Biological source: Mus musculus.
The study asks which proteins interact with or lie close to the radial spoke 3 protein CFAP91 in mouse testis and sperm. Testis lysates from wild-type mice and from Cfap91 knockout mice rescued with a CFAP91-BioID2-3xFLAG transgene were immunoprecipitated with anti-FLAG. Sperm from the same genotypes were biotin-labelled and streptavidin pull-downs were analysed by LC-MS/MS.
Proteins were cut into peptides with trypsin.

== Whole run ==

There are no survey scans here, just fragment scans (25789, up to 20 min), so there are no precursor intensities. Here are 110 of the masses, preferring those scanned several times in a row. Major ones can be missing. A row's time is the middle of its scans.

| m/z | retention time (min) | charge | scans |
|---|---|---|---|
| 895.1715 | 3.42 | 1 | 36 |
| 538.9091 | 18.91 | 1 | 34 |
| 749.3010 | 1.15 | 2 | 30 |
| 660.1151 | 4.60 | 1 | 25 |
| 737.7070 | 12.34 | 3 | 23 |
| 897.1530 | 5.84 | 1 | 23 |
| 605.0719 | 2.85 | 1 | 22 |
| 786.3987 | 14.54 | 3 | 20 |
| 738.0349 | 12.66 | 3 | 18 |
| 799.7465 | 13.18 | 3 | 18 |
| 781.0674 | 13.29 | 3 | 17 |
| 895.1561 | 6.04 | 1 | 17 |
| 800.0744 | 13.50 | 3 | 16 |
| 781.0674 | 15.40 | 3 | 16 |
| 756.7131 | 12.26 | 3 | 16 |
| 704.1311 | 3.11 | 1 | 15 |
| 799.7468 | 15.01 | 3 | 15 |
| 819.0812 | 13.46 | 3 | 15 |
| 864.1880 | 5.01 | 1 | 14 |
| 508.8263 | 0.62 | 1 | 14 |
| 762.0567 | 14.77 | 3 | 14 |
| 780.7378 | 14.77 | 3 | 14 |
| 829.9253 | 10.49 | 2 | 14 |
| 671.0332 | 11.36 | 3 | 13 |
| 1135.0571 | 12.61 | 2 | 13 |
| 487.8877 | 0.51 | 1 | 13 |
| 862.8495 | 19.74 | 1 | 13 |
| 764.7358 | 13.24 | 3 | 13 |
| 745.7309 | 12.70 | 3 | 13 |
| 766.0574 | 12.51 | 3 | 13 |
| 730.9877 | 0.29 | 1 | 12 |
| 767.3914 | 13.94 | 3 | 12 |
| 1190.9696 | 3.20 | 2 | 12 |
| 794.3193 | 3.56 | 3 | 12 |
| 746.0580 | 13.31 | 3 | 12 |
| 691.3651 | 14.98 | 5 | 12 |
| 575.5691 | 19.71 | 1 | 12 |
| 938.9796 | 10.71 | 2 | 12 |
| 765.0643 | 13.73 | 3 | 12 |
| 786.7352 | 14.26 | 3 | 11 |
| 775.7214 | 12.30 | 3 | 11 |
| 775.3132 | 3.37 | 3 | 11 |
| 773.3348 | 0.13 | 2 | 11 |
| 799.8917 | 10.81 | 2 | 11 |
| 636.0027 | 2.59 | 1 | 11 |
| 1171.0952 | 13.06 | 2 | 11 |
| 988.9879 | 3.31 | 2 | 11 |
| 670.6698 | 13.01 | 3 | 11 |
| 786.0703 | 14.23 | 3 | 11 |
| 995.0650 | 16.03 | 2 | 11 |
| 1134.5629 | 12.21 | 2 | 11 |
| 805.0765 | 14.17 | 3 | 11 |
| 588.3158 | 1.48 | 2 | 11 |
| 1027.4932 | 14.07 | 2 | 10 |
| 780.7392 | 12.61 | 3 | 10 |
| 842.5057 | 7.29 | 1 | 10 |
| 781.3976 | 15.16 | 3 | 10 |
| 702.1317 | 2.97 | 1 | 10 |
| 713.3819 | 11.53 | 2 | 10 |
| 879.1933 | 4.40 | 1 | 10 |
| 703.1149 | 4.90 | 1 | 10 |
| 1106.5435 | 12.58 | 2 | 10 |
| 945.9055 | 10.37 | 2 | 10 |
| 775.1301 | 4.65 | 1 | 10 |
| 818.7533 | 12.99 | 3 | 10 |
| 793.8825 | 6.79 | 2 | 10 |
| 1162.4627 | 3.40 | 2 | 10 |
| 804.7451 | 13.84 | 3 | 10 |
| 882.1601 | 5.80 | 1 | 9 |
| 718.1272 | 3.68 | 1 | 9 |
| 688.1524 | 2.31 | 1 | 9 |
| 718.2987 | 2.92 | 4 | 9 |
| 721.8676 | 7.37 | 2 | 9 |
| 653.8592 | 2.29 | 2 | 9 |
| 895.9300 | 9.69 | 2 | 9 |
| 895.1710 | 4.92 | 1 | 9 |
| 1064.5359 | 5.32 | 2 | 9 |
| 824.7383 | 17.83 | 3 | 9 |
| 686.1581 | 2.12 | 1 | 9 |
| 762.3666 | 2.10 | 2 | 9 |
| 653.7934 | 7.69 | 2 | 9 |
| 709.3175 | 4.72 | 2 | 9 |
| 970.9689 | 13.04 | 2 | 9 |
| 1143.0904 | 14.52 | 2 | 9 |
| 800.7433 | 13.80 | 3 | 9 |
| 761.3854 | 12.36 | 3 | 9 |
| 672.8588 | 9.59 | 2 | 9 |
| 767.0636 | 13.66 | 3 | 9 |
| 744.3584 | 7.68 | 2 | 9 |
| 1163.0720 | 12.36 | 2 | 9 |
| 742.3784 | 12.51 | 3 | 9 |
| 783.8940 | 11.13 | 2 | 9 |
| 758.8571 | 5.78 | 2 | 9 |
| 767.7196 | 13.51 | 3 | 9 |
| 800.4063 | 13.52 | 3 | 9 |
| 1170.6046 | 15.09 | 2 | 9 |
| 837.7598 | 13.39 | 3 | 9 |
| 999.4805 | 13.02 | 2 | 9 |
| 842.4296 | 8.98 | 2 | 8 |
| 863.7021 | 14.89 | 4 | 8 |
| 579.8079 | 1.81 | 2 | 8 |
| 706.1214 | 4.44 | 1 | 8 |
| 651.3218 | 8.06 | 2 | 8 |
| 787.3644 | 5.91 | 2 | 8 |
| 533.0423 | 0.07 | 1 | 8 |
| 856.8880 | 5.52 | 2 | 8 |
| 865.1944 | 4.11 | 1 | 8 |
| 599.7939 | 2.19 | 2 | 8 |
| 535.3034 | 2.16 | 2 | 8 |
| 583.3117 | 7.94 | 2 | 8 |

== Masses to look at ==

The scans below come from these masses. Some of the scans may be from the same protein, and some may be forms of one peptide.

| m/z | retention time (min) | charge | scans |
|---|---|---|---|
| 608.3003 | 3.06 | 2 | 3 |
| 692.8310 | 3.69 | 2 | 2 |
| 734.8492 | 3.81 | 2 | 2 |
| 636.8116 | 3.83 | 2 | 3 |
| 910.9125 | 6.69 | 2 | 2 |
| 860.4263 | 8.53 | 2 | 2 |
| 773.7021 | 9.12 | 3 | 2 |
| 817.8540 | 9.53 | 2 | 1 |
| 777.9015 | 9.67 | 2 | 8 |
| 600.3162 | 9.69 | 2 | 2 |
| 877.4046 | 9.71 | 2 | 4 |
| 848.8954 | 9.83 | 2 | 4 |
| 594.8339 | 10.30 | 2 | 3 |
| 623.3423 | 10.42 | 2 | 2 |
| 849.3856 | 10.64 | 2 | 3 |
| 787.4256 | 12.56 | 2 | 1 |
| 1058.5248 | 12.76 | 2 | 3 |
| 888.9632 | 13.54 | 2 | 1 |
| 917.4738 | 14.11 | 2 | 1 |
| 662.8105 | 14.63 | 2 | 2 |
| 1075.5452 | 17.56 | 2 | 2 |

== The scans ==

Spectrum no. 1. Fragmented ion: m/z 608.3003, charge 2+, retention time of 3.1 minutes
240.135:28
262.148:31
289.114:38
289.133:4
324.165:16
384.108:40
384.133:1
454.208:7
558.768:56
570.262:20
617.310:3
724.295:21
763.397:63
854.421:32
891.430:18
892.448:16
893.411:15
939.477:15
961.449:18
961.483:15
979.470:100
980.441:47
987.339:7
Best hit: VHSEVSSLDSR - 99%
From: Acyl-coenzyme A thioesterase 9, mitochondrial (Acot9, Q9R0X4)
Peaks accounted for:
* 262.148 = y2
* 763.397 = y7
* 892.448 = y8
* 979.470 = y9
* 558.768 = y10(2+)
* 324.165 = b3
* 961.449 = y9-18

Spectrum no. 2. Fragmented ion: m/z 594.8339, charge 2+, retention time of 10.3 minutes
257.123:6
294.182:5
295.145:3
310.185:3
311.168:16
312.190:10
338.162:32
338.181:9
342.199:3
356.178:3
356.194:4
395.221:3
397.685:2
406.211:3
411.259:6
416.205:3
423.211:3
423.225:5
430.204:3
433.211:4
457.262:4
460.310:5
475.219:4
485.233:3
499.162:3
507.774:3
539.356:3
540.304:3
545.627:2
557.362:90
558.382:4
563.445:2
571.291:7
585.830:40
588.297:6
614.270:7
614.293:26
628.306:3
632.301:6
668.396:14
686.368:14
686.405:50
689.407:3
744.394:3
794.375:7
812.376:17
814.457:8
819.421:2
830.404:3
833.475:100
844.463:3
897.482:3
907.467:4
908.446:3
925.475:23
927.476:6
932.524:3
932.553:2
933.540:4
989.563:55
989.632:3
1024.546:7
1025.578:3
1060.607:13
Best hit: QAGVFEPTIVK - 99%
From: T-complex protein 1 subunit alpha (Tcp1, P11983)
Peaks accounted for:
* 460.310 = y4
* 557.362 = y5
* 686.405 = y6
* 833.475 = y7
* 932.553 = y8
* 989.563 = y9
* 1060.607 = y10
* 257.123 = b3
* 356.194 = b4
* 632.301 = b6
* 830.404 = b8
* 539.356 = y5-18
* 668.396 = y6-18
* 338.181 = b4-18
* 614.293 = b6-18
* 925.475 = b9-18
* 1024.546 = b10-18
* 585.830 = precursor-18(2+)
* 294.182 = internal PTI-18
* 312.190 = internal PTI
* 411.259 = internal PTIV
* 475.219 = internal FEPT

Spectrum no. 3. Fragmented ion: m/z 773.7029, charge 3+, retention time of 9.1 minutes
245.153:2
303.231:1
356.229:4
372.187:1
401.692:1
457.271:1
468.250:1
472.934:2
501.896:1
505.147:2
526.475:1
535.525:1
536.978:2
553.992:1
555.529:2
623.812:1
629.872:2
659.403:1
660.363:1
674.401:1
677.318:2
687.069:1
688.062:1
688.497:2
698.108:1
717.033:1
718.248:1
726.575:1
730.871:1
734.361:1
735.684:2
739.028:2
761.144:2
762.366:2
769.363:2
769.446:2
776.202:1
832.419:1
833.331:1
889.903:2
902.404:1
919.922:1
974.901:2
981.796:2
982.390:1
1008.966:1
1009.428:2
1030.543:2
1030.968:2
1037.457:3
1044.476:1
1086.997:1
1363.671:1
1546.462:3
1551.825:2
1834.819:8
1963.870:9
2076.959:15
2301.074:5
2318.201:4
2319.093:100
Best hit: NKLEGDSDVDSELEDRVDGVK - 90%
From: Unconventional myosin-XVIIIa (Myo18a, Q9JMH9)
Peaks accounted for:
* 1030.543 = y9
* 623.812 = y11(2+)
* 730.871 = y13(2+)
* 1834.819 = y17
* 1963.870 = y18
* 2076.959 = y19
* 735.684 = y20(3+)
* 356.229 = b3
* 1008.966 = b18(2+)
* 1037.457 = b19(2+)
* 1086.997 = b20(2+)
* 468.250 = b4-17
* 2319.093 = precursor

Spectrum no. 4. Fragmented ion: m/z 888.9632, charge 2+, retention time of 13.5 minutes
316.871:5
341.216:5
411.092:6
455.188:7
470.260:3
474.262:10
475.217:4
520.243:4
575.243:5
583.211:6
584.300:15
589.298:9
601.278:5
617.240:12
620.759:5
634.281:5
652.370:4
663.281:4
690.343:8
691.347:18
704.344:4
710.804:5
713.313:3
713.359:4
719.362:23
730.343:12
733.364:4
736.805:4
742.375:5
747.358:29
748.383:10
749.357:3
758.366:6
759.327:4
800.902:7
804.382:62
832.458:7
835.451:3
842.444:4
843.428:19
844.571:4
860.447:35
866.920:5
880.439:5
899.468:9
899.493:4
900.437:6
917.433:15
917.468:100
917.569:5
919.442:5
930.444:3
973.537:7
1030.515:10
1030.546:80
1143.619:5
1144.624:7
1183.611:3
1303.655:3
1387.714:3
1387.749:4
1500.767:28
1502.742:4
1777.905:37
Best hit: YINENLIINTDELGR - 99%
From: T-complex protein 1 subunit alpha (Tcp1, P11983)
Peaks accounted for:
* 474.262 = y4
* 589.298 = y5
* 690.343 = y6
* 804.382 = y7
* 917.468 = y8
* 1030.546 = y9
* 1143.619 = y10
* 1500.767 = y13
* 520.243 = b4
* 634.281 = b5
* 747.358 = b6
* 860.447 = b7
* 973.537 = b8
* 1303.655 = b11
* 899.468 = y8-18
* 900.437 = y8-17
* 742.375 = y13-17(2+)
* 730.343 = b6-17
* 842.444 = b7-18
* 843.428 = b7-17
* 832.458 = a7
* 880.439 = precursor-17(2+)
* 341.216 = internal NLI
* 470.260 = internal ENLI

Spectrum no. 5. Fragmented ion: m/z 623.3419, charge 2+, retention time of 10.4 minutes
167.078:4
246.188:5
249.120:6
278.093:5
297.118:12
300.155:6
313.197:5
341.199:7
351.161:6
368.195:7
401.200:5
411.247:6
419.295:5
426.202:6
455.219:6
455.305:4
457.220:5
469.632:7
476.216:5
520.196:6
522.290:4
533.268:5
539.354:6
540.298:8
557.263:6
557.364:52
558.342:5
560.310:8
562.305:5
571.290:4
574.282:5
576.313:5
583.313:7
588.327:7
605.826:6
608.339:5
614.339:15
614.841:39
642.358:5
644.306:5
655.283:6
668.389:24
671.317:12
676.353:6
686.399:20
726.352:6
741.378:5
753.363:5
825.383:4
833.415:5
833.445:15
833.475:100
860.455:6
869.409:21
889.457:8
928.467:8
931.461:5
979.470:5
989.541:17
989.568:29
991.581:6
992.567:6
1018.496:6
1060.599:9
Relative to scan 2, the neutral mass is about 57.02 Da heavier. Recurring here: that scan's y5, y6, y7, y9 and y10.
Best hit: (+57.02)-QAGVFEPTIVK - 90%
From: T-complex protein 1 subunit alpha (Tcp1, P11983)
Peaks accounted for:
* 557.364 = y5
* 686.399 = y6
* 833.475 = y7
* 989.568 = y9
* 1060.599 = y10
* 539.354 = y5-18
* 668.389 = y6-18
* 522.290 = y10-17(2+)
* 297.118 = b3-17
* 671.317 = b6-18
* 869.409 = b8-18
* 614.339 = precursor-18(2+)

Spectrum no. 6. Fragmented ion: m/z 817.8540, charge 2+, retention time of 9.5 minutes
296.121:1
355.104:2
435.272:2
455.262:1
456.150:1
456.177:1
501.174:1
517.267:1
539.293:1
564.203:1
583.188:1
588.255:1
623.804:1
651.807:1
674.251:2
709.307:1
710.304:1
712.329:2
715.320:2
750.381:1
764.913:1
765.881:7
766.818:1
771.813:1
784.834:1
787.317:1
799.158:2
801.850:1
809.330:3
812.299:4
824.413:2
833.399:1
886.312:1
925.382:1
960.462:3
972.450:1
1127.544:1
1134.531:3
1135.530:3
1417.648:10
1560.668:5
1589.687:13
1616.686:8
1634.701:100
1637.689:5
Best hit: (+57.02)-C(+57.02)PGESSHIC(+57.02)DFIR - 40%
From: Palmitoyl-protein thioesterase 1 (Ppt1, O88531), if the peptide is right
Peaks accounted for:
* 435.272 = y3
* 960.462 = y7
* 1134.531 = y9
* 1417.648 = y12
* 501.174 = b4
* 812.299 = b7
* 925.382 = b8
* 674.251 = b11(2+)
* 651.807 = y11-18(2+)
* 809.330 = precursor-17(2+)
* 1634.701 = precursor
* 1135.530 = y9 13C

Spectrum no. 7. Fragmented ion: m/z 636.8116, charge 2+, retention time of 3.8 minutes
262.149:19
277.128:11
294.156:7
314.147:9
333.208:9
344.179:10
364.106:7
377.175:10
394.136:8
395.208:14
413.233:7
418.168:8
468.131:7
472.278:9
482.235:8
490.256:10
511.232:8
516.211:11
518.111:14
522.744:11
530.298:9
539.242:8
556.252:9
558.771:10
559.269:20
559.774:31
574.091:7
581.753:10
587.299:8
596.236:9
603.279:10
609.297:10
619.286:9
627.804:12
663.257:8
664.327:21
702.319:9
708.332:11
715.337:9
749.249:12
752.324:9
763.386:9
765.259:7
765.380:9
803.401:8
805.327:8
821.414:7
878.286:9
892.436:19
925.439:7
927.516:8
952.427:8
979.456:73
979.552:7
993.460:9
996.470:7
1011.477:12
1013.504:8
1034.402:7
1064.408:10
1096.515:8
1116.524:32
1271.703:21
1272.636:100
Compared with scan 1, this peptide measures about 57.02 Da heavier. The peaks in common include that scan's y2, y7, y8, y9 and y10(2+).
Best hit: (+57.02)-VHSEVSSLDSR - 80%
From: Acyl-coenzyme A thioesterase 9, mitochondrial (Acot9, Q9R0X4), if the peptide is right
Peaks accounted for:
* 262.149 = y2
* 377.175 = y3
* 490.256 = y4
* 664.327 = y6
* 763.386 = y7
* 892.436 = y8
* 979.456 = y9
* 1116.524 = y10
* 558.771 = y10(2+)
* 294.156 = b2
* 609.297 = b5
* 1011.477 = b9
* 993.460 = b9-18
* 627.804 = precursor-18(2+)

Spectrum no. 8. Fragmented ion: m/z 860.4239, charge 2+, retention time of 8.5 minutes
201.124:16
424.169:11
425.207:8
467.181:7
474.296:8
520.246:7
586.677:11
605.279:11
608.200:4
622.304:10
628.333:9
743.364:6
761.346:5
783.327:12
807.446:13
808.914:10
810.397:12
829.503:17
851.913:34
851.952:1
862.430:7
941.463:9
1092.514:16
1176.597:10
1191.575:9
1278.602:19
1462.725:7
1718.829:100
Best hit: QEIASVTETQIDETR - 90%
From: Dynein axonemal heavy chain 3 (Dnah3, Q8BW94)
Peaks accounted for:
* 520.246 = y4
* 862.430 = y7
* 1092.514 = y9
* 1191.575 = y10
* 1278.602 = y11
* 1462.725 = y13
* 628.333 = b6
* 743.364 = y6-18
* 425.207 = b4-17
* 941.463 = b9-18
* 851.913 = precursor-17(2+)

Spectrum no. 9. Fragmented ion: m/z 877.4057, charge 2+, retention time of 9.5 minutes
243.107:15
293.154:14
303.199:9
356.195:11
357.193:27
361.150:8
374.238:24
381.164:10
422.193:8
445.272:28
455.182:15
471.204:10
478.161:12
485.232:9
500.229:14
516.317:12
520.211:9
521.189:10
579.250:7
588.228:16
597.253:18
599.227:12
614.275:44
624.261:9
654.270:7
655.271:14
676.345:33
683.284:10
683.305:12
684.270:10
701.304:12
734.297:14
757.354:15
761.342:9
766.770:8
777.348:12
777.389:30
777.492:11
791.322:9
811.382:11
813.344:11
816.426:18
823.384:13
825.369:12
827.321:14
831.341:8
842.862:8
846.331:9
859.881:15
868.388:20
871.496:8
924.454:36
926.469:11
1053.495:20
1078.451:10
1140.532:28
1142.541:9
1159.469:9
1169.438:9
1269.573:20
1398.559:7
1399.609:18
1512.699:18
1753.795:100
Best hit: none found

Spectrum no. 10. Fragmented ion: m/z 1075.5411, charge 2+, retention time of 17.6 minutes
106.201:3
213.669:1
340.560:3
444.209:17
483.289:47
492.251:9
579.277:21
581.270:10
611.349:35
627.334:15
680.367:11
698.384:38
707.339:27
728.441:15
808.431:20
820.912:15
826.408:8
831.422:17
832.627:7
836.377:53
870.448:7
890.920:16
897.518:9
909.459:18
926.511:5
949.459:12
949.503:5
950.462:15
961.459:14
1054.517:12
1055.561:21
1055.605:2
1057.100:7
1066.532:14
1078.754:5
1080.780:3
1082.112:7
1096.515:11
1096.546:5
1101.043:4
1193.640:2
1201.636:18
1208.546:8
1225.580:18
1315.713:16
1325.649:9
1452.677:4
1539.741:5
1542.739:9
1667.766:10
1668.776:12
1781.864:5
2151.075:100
Best hit: (+57.02)-LQALQSQVEFLEQSMVDK - 75%
From: Unconventional myosin-XVIIIa (Myo18a, Q9JMH9), if the peptide is right
Peaks accounted for:
* 492.251 = y4
* 579.277 = y5
* 707.339 = y6
* 836.377 = y7
* 949.459 = y8
* 1096.546 = y9
* 1225.580 = y10
* 1452.677 = y12
* 1539.741 = y13
* 1667.766 = y14
* 483.289 = b4
* 611.349 = b5
* 698.384 = b6
* 1201.636 = b10
* 1208.546 = y10-17
* 680.367 = b6-18
* 808.431 = b7-18
* 1066.532 = precursor-18(2+)
* 444.209 = internal SQVE
* 1668.776 = y14 13C

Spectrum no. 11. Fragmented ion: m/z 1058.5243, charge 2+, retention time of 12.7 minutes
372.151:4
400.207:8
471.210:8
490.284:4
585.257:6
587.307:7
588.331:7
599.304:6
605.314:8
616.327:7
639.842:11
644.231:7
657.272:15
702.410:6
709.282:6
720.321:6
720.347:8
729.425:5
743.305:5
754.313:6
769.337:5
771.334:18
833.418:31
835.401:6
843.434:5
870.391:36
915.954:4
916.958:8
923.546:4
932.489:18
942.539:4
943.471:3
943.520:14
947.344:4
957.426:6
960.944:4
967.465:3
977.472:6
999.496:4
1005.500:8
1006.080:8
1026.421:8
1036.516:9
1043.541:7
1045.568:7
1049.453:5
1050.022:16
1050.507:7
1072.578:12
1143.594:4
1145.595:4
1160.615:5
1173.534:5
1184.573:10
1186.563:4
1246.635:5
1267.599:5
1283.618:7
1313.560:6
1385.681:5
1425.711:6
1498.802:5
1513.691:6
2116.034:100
Best hit: (+57.02)-VENQENVSNLVIDDTELK - 75%
From: Adenylyl cyclase-associated protein 1 (Cap1, P40124), if the peptide is right
Peaks accounted for:
* 490.284 = y4
* 605.314 = y5
* 720.347 = y6
* 833.418 = y7
* 932.489 = y8
* 1045.568 = y9
* 1246.635 = y11
* 915.954 = y16(2+)
* 657.272 = b5
* 771.334 = b6
* 870.391 = b7
* 957.426 = b8
* 1184.573 = b10
* 1283.618 = b11
* 587.307 = y5-18
* 754.313 = b6-17
* 1050.022 = precursor-17(2+)
* 2116.034 = precursor
* 372.151 = internal ENQ

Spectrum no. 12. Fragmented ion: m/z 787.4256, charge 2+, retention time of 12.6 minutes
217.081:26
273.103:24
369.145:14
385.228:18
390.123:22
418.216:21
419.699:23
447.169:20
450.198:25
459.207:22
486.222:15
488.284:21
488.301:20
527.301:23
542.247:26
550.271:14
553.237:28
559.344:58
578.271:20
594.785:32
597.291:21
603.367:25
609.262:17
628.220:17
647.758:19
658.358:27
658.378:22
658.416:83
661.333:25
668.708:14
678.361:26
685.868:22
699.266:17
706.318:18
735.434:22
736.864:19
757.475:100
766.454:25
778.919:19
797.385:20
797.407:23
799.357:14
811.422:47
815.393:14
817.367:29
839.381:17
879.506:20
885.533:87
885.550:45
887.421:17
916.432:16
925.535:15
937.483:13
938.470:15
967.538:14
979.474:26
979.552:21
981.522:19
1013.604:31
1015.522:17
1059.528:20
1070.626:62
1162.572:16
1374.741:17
Best hit: VTDSTGQQVVGELLK - 90%
From: WD repeat-containing protein 35 (Wdr35, Q8BND3)
Peaks accounted for:
* 559.344 = y5
* 658.416 = y6
* 757.475 = y7
* 885.533 = y8
* 1013.604 = y9
* 1070.626 = y10
* 817.367 = b8
* 916.432 = b9
* 1015.522 = b10
* 527.301 = y10-17(2+)
* 678.361 = y13-18(2+)
* 486.222 = b5-18
* 799.357 = b8-18
* 778.919 = precursor-17(2+)

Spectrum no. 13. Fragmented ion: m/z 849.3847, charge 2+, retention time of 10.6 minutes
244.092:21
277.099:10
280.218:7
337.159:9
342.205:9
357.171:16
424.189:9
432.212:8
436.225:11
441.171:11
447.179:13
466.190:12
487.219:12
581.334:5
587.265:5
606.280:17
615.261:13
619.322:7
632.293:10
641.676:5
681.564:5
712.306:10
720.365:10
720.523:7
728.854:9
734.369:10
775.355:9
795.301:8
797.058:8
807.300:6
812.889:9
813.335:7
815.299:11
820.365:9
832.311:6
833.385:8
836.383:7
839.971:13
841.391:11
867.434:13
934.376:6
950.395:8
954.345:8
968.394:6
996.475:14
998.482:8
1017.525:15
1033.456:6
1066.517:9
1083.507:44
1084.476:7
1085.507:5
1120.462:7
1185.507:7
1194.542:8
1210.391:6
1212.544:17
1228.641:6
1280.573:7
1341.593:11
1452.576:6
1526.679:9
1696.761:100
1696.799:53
Best hit: N(+0.98)QLEESEFTC(+57.02)AAAVK - 70%; NQ(+0.98)LEESEFTC(+57.02)AAAVK - 25%
Localization is not certain.
From: Unconventional myosin-XVIIIa (Myo18a, Q9JMH9)
Peaks accounted for, assuming the first:
* 619.322 = y6
* 720.365 = y7
* 867.434 = y8
* 996.475 = y9
* 1083.507 = y10
* 1212.544 = y11
* 1341.593 = y12
* 244.092 = b2
* 357.171 = b3
* 615.261 = b5
* 1452.576 = b13
* 1194.542 = y11-18
* 813.335 = b7-18
* 587.265 = a5

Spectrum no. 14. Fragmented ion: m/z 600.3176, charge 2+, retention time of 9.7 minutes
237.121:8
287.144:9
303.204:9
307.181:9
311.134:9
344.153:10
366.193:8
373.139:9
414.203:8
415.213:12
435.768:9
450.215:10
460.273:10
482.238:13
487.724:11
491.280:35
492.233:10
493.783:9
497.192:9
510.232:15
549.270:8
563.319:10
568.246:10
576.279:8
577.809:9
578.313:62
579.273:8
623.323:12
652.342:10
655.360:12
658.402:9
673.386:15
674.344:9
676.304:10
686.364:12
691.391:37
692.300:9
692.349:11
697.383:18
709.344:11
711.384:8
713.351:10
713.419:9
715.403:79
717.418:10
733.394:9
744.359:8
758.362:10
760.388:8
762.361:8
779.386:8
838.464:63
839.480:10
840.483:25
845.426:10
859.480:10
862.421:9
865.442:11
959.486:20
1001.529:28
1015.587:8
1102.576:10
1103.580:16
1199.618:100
Best hit: PTYFISSTVGK - 99%
From: Actin-like protein 7B (Actl7b, Q9QY83)
Peaks accounted for:
* 303.204 = y3
* 491.280 = y5
* 578.313 = y6
* 691.391 = y7
* 838.464 = y8
* 1001.529 = y9
* 1102.576 = y10
* 673.386 = y7-18

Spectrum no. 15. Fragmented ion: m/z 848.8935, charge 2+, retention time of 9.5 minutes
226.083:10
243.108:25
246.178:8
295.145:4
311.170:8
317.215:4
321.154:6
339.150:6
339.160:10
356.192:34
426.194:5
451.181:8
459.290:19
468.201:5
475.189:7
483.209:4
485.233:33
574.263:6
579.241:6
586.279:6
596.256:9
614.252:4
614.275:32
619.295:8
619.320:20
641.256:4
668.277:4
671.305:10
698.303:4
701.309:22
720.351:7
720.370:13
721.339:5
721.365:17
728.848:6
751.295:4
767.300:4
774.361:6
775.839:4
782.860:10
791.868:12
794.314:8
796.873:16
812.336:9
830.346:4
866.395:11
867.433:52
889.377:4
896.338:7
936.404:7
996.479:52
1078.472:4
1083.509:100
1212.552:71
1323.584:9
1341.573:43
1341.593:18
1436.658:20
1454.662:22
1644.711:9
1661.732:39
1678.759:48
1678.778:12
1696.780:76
Best hit: NQLEESEFTC(+57.02)AAAVK - 99%
From: Unconventional myosin-XVIIIa (Myo18a, Q9JMH9)
Peaks accounted for:
* 246.178 = y2
* 317.215 = y3
* 459.290 = y5
* 619.320 = y6
* 720.370 = y7
* 867.433 = y8
* 996.479 = y9
* 1083.509 = y10
* 1212.552 = y11
* 1341.593 = y12
* 671.305 = y12(2+)
* 1454.662 = y13
* 791.868 = y14(2+)
* 243.108 = b2
* 356.192 = b3
* 485.233 = b4
* 614.275 = b5
* 701.309 = b6
* 830.346 = b7
* 1078.472 = b9
* 1323.584 = y12-18
* 1436.658 = y13-18
* 782.860 = y14-18(2+)
* 226.083 = b2-17
* 339.160 = b3-17
* 468.201 = b4-17
* 596.256 = b5-18
* 812.336 = b7-18
* 586.279 = a5
* 1696.780 = precursor

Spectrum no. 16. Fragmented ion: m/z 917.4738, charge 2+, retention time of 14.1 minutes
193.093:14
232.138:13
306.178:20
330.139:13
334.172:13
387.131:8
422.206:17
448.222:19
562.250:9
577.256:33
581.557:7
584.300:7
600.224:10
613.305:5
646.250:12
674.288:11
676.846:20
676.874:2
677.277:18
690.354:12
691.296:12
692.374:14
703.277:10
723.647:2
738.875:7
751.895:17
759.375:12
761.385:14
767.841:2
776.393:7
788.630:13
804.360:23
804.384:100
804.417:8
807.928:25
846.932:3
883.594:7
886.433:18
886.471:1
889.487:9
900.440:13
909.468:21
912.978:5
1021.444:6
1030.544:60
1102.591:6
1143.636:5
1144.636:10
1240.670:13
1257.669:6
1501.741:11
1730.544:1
Against scan 4, this peptide measures about 57.02 Da heavier. The peaks in common include scan 4's y10. Shifted by that mass: that scan's b4 to 577.256, b5 to 691.296, b6 to 804.384, b8 to 1030.544.
Best hit: (+57.02)-YINENLIINTDELGR - 75%
From: T-complex protein 1 subunit alpha (Tcp1, P11983), if the peptide is right
Peaks accounted for:
* 232.138 = y2
* 1143.636 = y10
* 1257.669 = y11
* 334.172 = b2
* 448.222 = b3
* 577.256 = b4
* 691.296 = b5
* 804.384 = b6
* 1030.544 = b8
* 1240.670 = y11-17
* 674.288 = b5-17
* 900.440 = b7-17
* 193.093 = a1
* 306.178 = a2

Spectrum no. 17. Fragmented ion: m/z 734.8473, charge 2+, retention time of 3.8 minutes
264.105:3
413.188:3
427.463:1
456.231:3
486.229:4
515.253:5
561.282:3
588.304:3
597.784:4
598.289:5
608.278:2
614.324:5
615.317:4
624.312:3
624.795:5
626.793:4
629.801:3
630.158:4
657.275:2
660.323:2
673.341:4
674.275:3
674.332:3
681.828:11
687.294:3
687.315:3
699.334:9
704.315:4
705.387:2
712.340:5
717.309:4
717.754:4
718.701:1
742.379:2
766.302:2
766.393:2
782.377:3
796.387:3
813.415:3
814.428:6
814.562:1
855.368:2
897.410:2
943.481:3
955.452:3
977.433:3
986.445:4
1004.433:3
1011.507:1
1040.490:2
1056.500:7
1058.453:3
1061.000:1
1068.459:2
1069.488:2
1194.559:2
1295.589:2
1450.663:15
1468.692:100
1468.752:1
Best hit: AFH(+57.02)NEAQVNPER - 30%; (+57.02)-AFHNEAQVNPER - 10%
Localization is not certain.
From: T-complex protein 1 subunit alpha (Tcp1, P11983), if the peptide is right
Peaks accounted for, assuming the first:
* 515.253 = y4
* 614.324 = y5
* 742.379 = y6
* 813.415 = y7
* 1056.500 = y9
* 413.188 = b3
* 855.368 = b7
* 796.387 = y7-17

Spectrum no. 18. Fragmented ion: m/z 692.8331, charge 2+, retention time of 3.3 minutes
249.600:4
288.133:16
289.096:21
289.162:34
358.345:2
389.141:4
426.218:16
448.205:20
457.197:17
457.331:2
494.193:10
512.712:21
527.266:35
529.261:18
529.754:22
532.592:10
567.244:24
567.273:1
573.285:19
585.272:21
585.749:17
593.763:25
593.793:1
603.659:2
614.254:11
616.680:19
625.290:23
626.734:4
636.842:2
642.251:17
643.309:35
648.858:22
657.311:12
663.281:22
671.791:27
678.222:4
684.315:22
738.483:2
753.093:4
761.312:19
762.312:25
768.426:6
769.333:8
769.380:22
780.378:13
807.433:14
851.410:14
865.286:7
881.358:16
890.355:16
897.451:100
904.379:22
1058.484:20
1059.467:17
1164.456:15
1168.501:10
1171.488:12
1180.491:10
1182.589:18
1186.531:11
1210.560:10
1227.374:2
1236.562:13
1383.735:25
Best hit: VVEC(+57.02)QLETHNR - 99%
From: Serine/threonine-protein kinase WNK1 (Wnk1, P83741)
Peaks accounted for:
* 289.162 = y2
* 426.218 = y3
* 527.266 = y4
* 769.380 = y6
* 897.451 = y7
* 1186.531 = y9
* 593.763 = y9(2+)
* 643.309 = y10(2+)
* 1210.560 = b10
* 1168.501 = y9-18
* 684.315 = precursor-17(2+)

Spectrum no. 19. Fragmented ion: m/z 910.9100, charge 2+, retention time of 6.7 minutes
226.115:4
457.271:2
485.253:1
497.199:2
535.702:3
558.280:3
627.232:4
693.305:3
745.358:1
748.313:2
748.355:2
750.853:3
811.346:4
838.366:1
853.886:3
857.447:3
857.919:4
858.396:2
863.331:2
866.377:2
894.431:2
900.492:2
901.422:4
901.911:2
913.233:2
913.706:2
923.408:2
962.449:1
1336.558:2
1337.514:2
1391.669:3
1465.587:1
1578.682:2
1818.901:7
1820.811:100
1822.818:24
Against scan 3, this peptide measures about 498.28 Da lighter. Shifted by that mass: scan 3's y17 to 1336.558 (y12 here), y18 to 1465.587 (y13 here), y19 to 1578.682 (y14 here).
Best hit: NKLEGDSDVDSELEDR - 90%
From: Unconventional myosin-XVIIIa (Myo18a, Q9JMH9)
Peaks accounted for:
* 748.355 = y6
* 962.449 = y8
* 1336.558 = y12
* 1465.587 = y13
* 1578.682 = y14
* 853.886 = y15(2+)
* 226.115 = b2-17
* 693.305 = b13-17(2+)
* 901.911 = precursor-18(2+)

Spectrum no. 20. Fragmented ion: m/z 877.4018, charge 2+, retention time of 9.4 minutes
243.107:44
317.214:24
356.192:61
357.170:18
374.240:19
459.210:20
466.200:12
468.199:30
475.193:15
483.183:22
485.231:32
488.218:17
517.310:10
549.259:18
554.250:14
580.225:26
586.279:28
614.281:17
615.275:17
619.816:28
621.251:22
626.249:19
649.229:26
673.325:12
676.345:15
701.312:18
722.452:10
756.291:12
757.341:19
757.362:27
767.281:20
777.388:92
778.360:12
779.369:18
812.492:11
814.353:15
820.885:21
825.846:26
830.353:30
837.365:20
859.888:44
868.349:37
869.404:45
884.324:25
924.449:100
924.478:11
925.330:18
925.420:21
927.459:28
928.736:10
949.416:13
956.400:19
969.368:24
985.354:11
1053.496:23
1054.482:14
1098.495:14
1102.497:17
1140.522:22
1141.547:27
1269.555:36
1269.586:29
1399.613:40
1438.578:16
Best hit: unassigned

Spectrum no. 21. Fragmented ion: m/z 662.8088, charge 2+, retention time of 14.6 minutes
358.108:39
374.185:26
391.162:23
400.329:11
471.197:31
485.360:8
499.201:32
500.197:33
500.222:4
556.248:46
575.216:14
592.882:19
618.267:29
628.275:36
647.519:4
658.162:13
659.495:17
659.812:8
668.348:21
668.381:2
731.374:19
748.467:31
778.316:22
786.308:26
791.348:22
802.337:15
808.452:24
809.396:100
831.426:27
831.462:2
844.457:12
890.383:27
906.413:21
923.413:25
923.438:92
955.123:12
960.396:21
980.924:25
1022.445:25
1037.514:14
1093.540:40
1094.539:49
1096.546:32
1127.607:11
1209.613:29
Best hit: not identified

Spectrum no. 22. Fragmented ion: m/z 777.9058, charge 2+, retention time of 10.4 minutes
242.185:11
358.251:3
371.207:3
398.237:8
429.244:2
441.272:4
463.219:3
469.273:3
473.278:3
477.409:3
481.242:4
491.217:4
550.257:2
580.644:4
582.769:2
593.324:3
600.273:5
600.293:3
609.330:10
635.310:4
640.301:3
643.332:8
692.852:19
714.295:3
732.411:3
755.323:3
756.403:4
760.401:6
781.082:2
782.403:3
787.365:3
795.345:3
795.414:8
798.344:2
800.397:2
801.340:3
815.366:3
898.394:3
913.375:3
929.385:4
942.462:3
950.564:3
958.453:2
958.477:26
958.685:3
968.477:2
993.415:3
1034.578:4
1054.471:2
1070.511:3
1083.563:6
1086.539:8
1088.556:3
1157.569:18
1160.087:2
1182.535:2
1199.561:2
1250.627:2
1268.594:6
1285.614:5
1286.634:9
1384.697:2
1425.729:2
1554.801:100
Best hit: (+57.02)-LVQAQYWHDPIK - 90%
From: Palmitoyl-protein thioesterase 1 (Ppt1, O88531)
Peaks accounted for:
* 609.330 = y5
* 795.414 = y6
* 958.477 = y7
* 1086.539 = y8
* 1157.569 = y9
* 1285.614 = y10
* 643.332 = y10(2+)
* 1384.697 = y11
* 692.852 = y11(2+)
* 398.237 = b3
* 469.273 = b4
* 760.401 = b6
* 1268.594 = y10-17
* 242.185 = a2
* 1554.801 = precursor

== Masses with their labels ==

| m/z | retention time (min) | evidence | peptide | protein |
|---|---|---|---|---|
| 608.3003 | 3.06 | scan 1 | VHSEVSSLDSR | Acot9 |
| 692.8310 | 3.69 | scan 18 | VVEC(+57.02)QLETHNR | Wnk1 |
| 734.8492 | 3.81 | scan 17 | AFH(+57.02)NEAQVNPER (only a guess) | Tcp1, if the peptide is right |
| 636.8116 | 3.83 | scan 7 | (+57.02)-VHSEVSSLDSR (uncertain) | Acot9, if the peptide is right |
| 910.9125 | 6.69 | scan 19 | NKLEGDSDVDSELEDR | Myo18a |
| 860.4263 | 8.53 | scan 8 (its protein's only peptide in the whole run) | QEIASVTETQIDETR | Dnah3 (rests on one peptide) |
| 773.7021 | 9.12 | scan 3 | NKLEGDSDVDSELEDRVDGVK | Myo18a |
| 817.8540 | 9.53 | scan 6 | (+57.02)-C(+57.02)PGESSHIC(+57.02)DFIR (only a guess) | Ppt1, if the peptide is right |
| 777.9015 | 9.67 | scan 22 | (+57.02)-LVQAQYWHDPIK | Ppt1 |
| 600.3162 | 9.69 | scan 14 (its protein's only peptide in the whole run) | PTYFISSTVGK | Actl7b (rests on one peptide) |
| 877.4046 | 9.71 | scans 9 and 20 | unlabelled | - |
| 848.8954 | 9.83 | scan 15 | NQLEESEFTC(+57.02)AAAVK | Myo18a |
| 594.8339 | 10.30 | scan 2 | QAGVFEPTIVK | Tcp1 |
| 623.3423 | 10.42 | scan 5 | (+57.02)-QAGVFEPTIVK | Tcp1 |
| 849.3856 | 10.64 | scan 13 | N(+0.98)QLEESEFTC(+57.02)AAAVK (site uncertain) | Myo18a |
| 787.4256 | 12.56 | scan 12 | VTDSTGQQVVGELLK | Wdr35 |
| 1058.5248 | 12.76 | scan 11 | (+57.02)-VENQENVSNLVIDDTELK (uncertain) | Cap1, if the peptide is right |
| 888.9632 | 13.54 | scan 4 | YINENLIINTDELGR | Tcp1 |
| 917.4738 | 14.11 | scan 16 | (+57.02)-YINENLIINTDELGR (uncertain) | Tcp1, if the peptide is right |
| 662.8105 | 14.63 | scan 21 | unlabelled | - |
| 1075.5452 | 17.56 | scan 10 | (+57.02)-LQALQSQVEFLEQSMVDK (uncertain) | Myo18a, if the peptide is right |

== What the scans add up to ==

- Scans 2, 4 and 5: 2 peptides of T-complex protein 1 subunit alpha (Tcp1, P11983). These scans cover residues 131-145 and 500-510 of its 556 residues. Scans 16 and 17 may belong here too.
- Scans 3, 13, 15 and 19: 3 peptides of Unconventional myosin-XVIIIa (Myo18a, Q9JMH9). These scans cover residues 1686-1700 and 1960-1980 of its 2050 residues. Scan 10 may belong here too.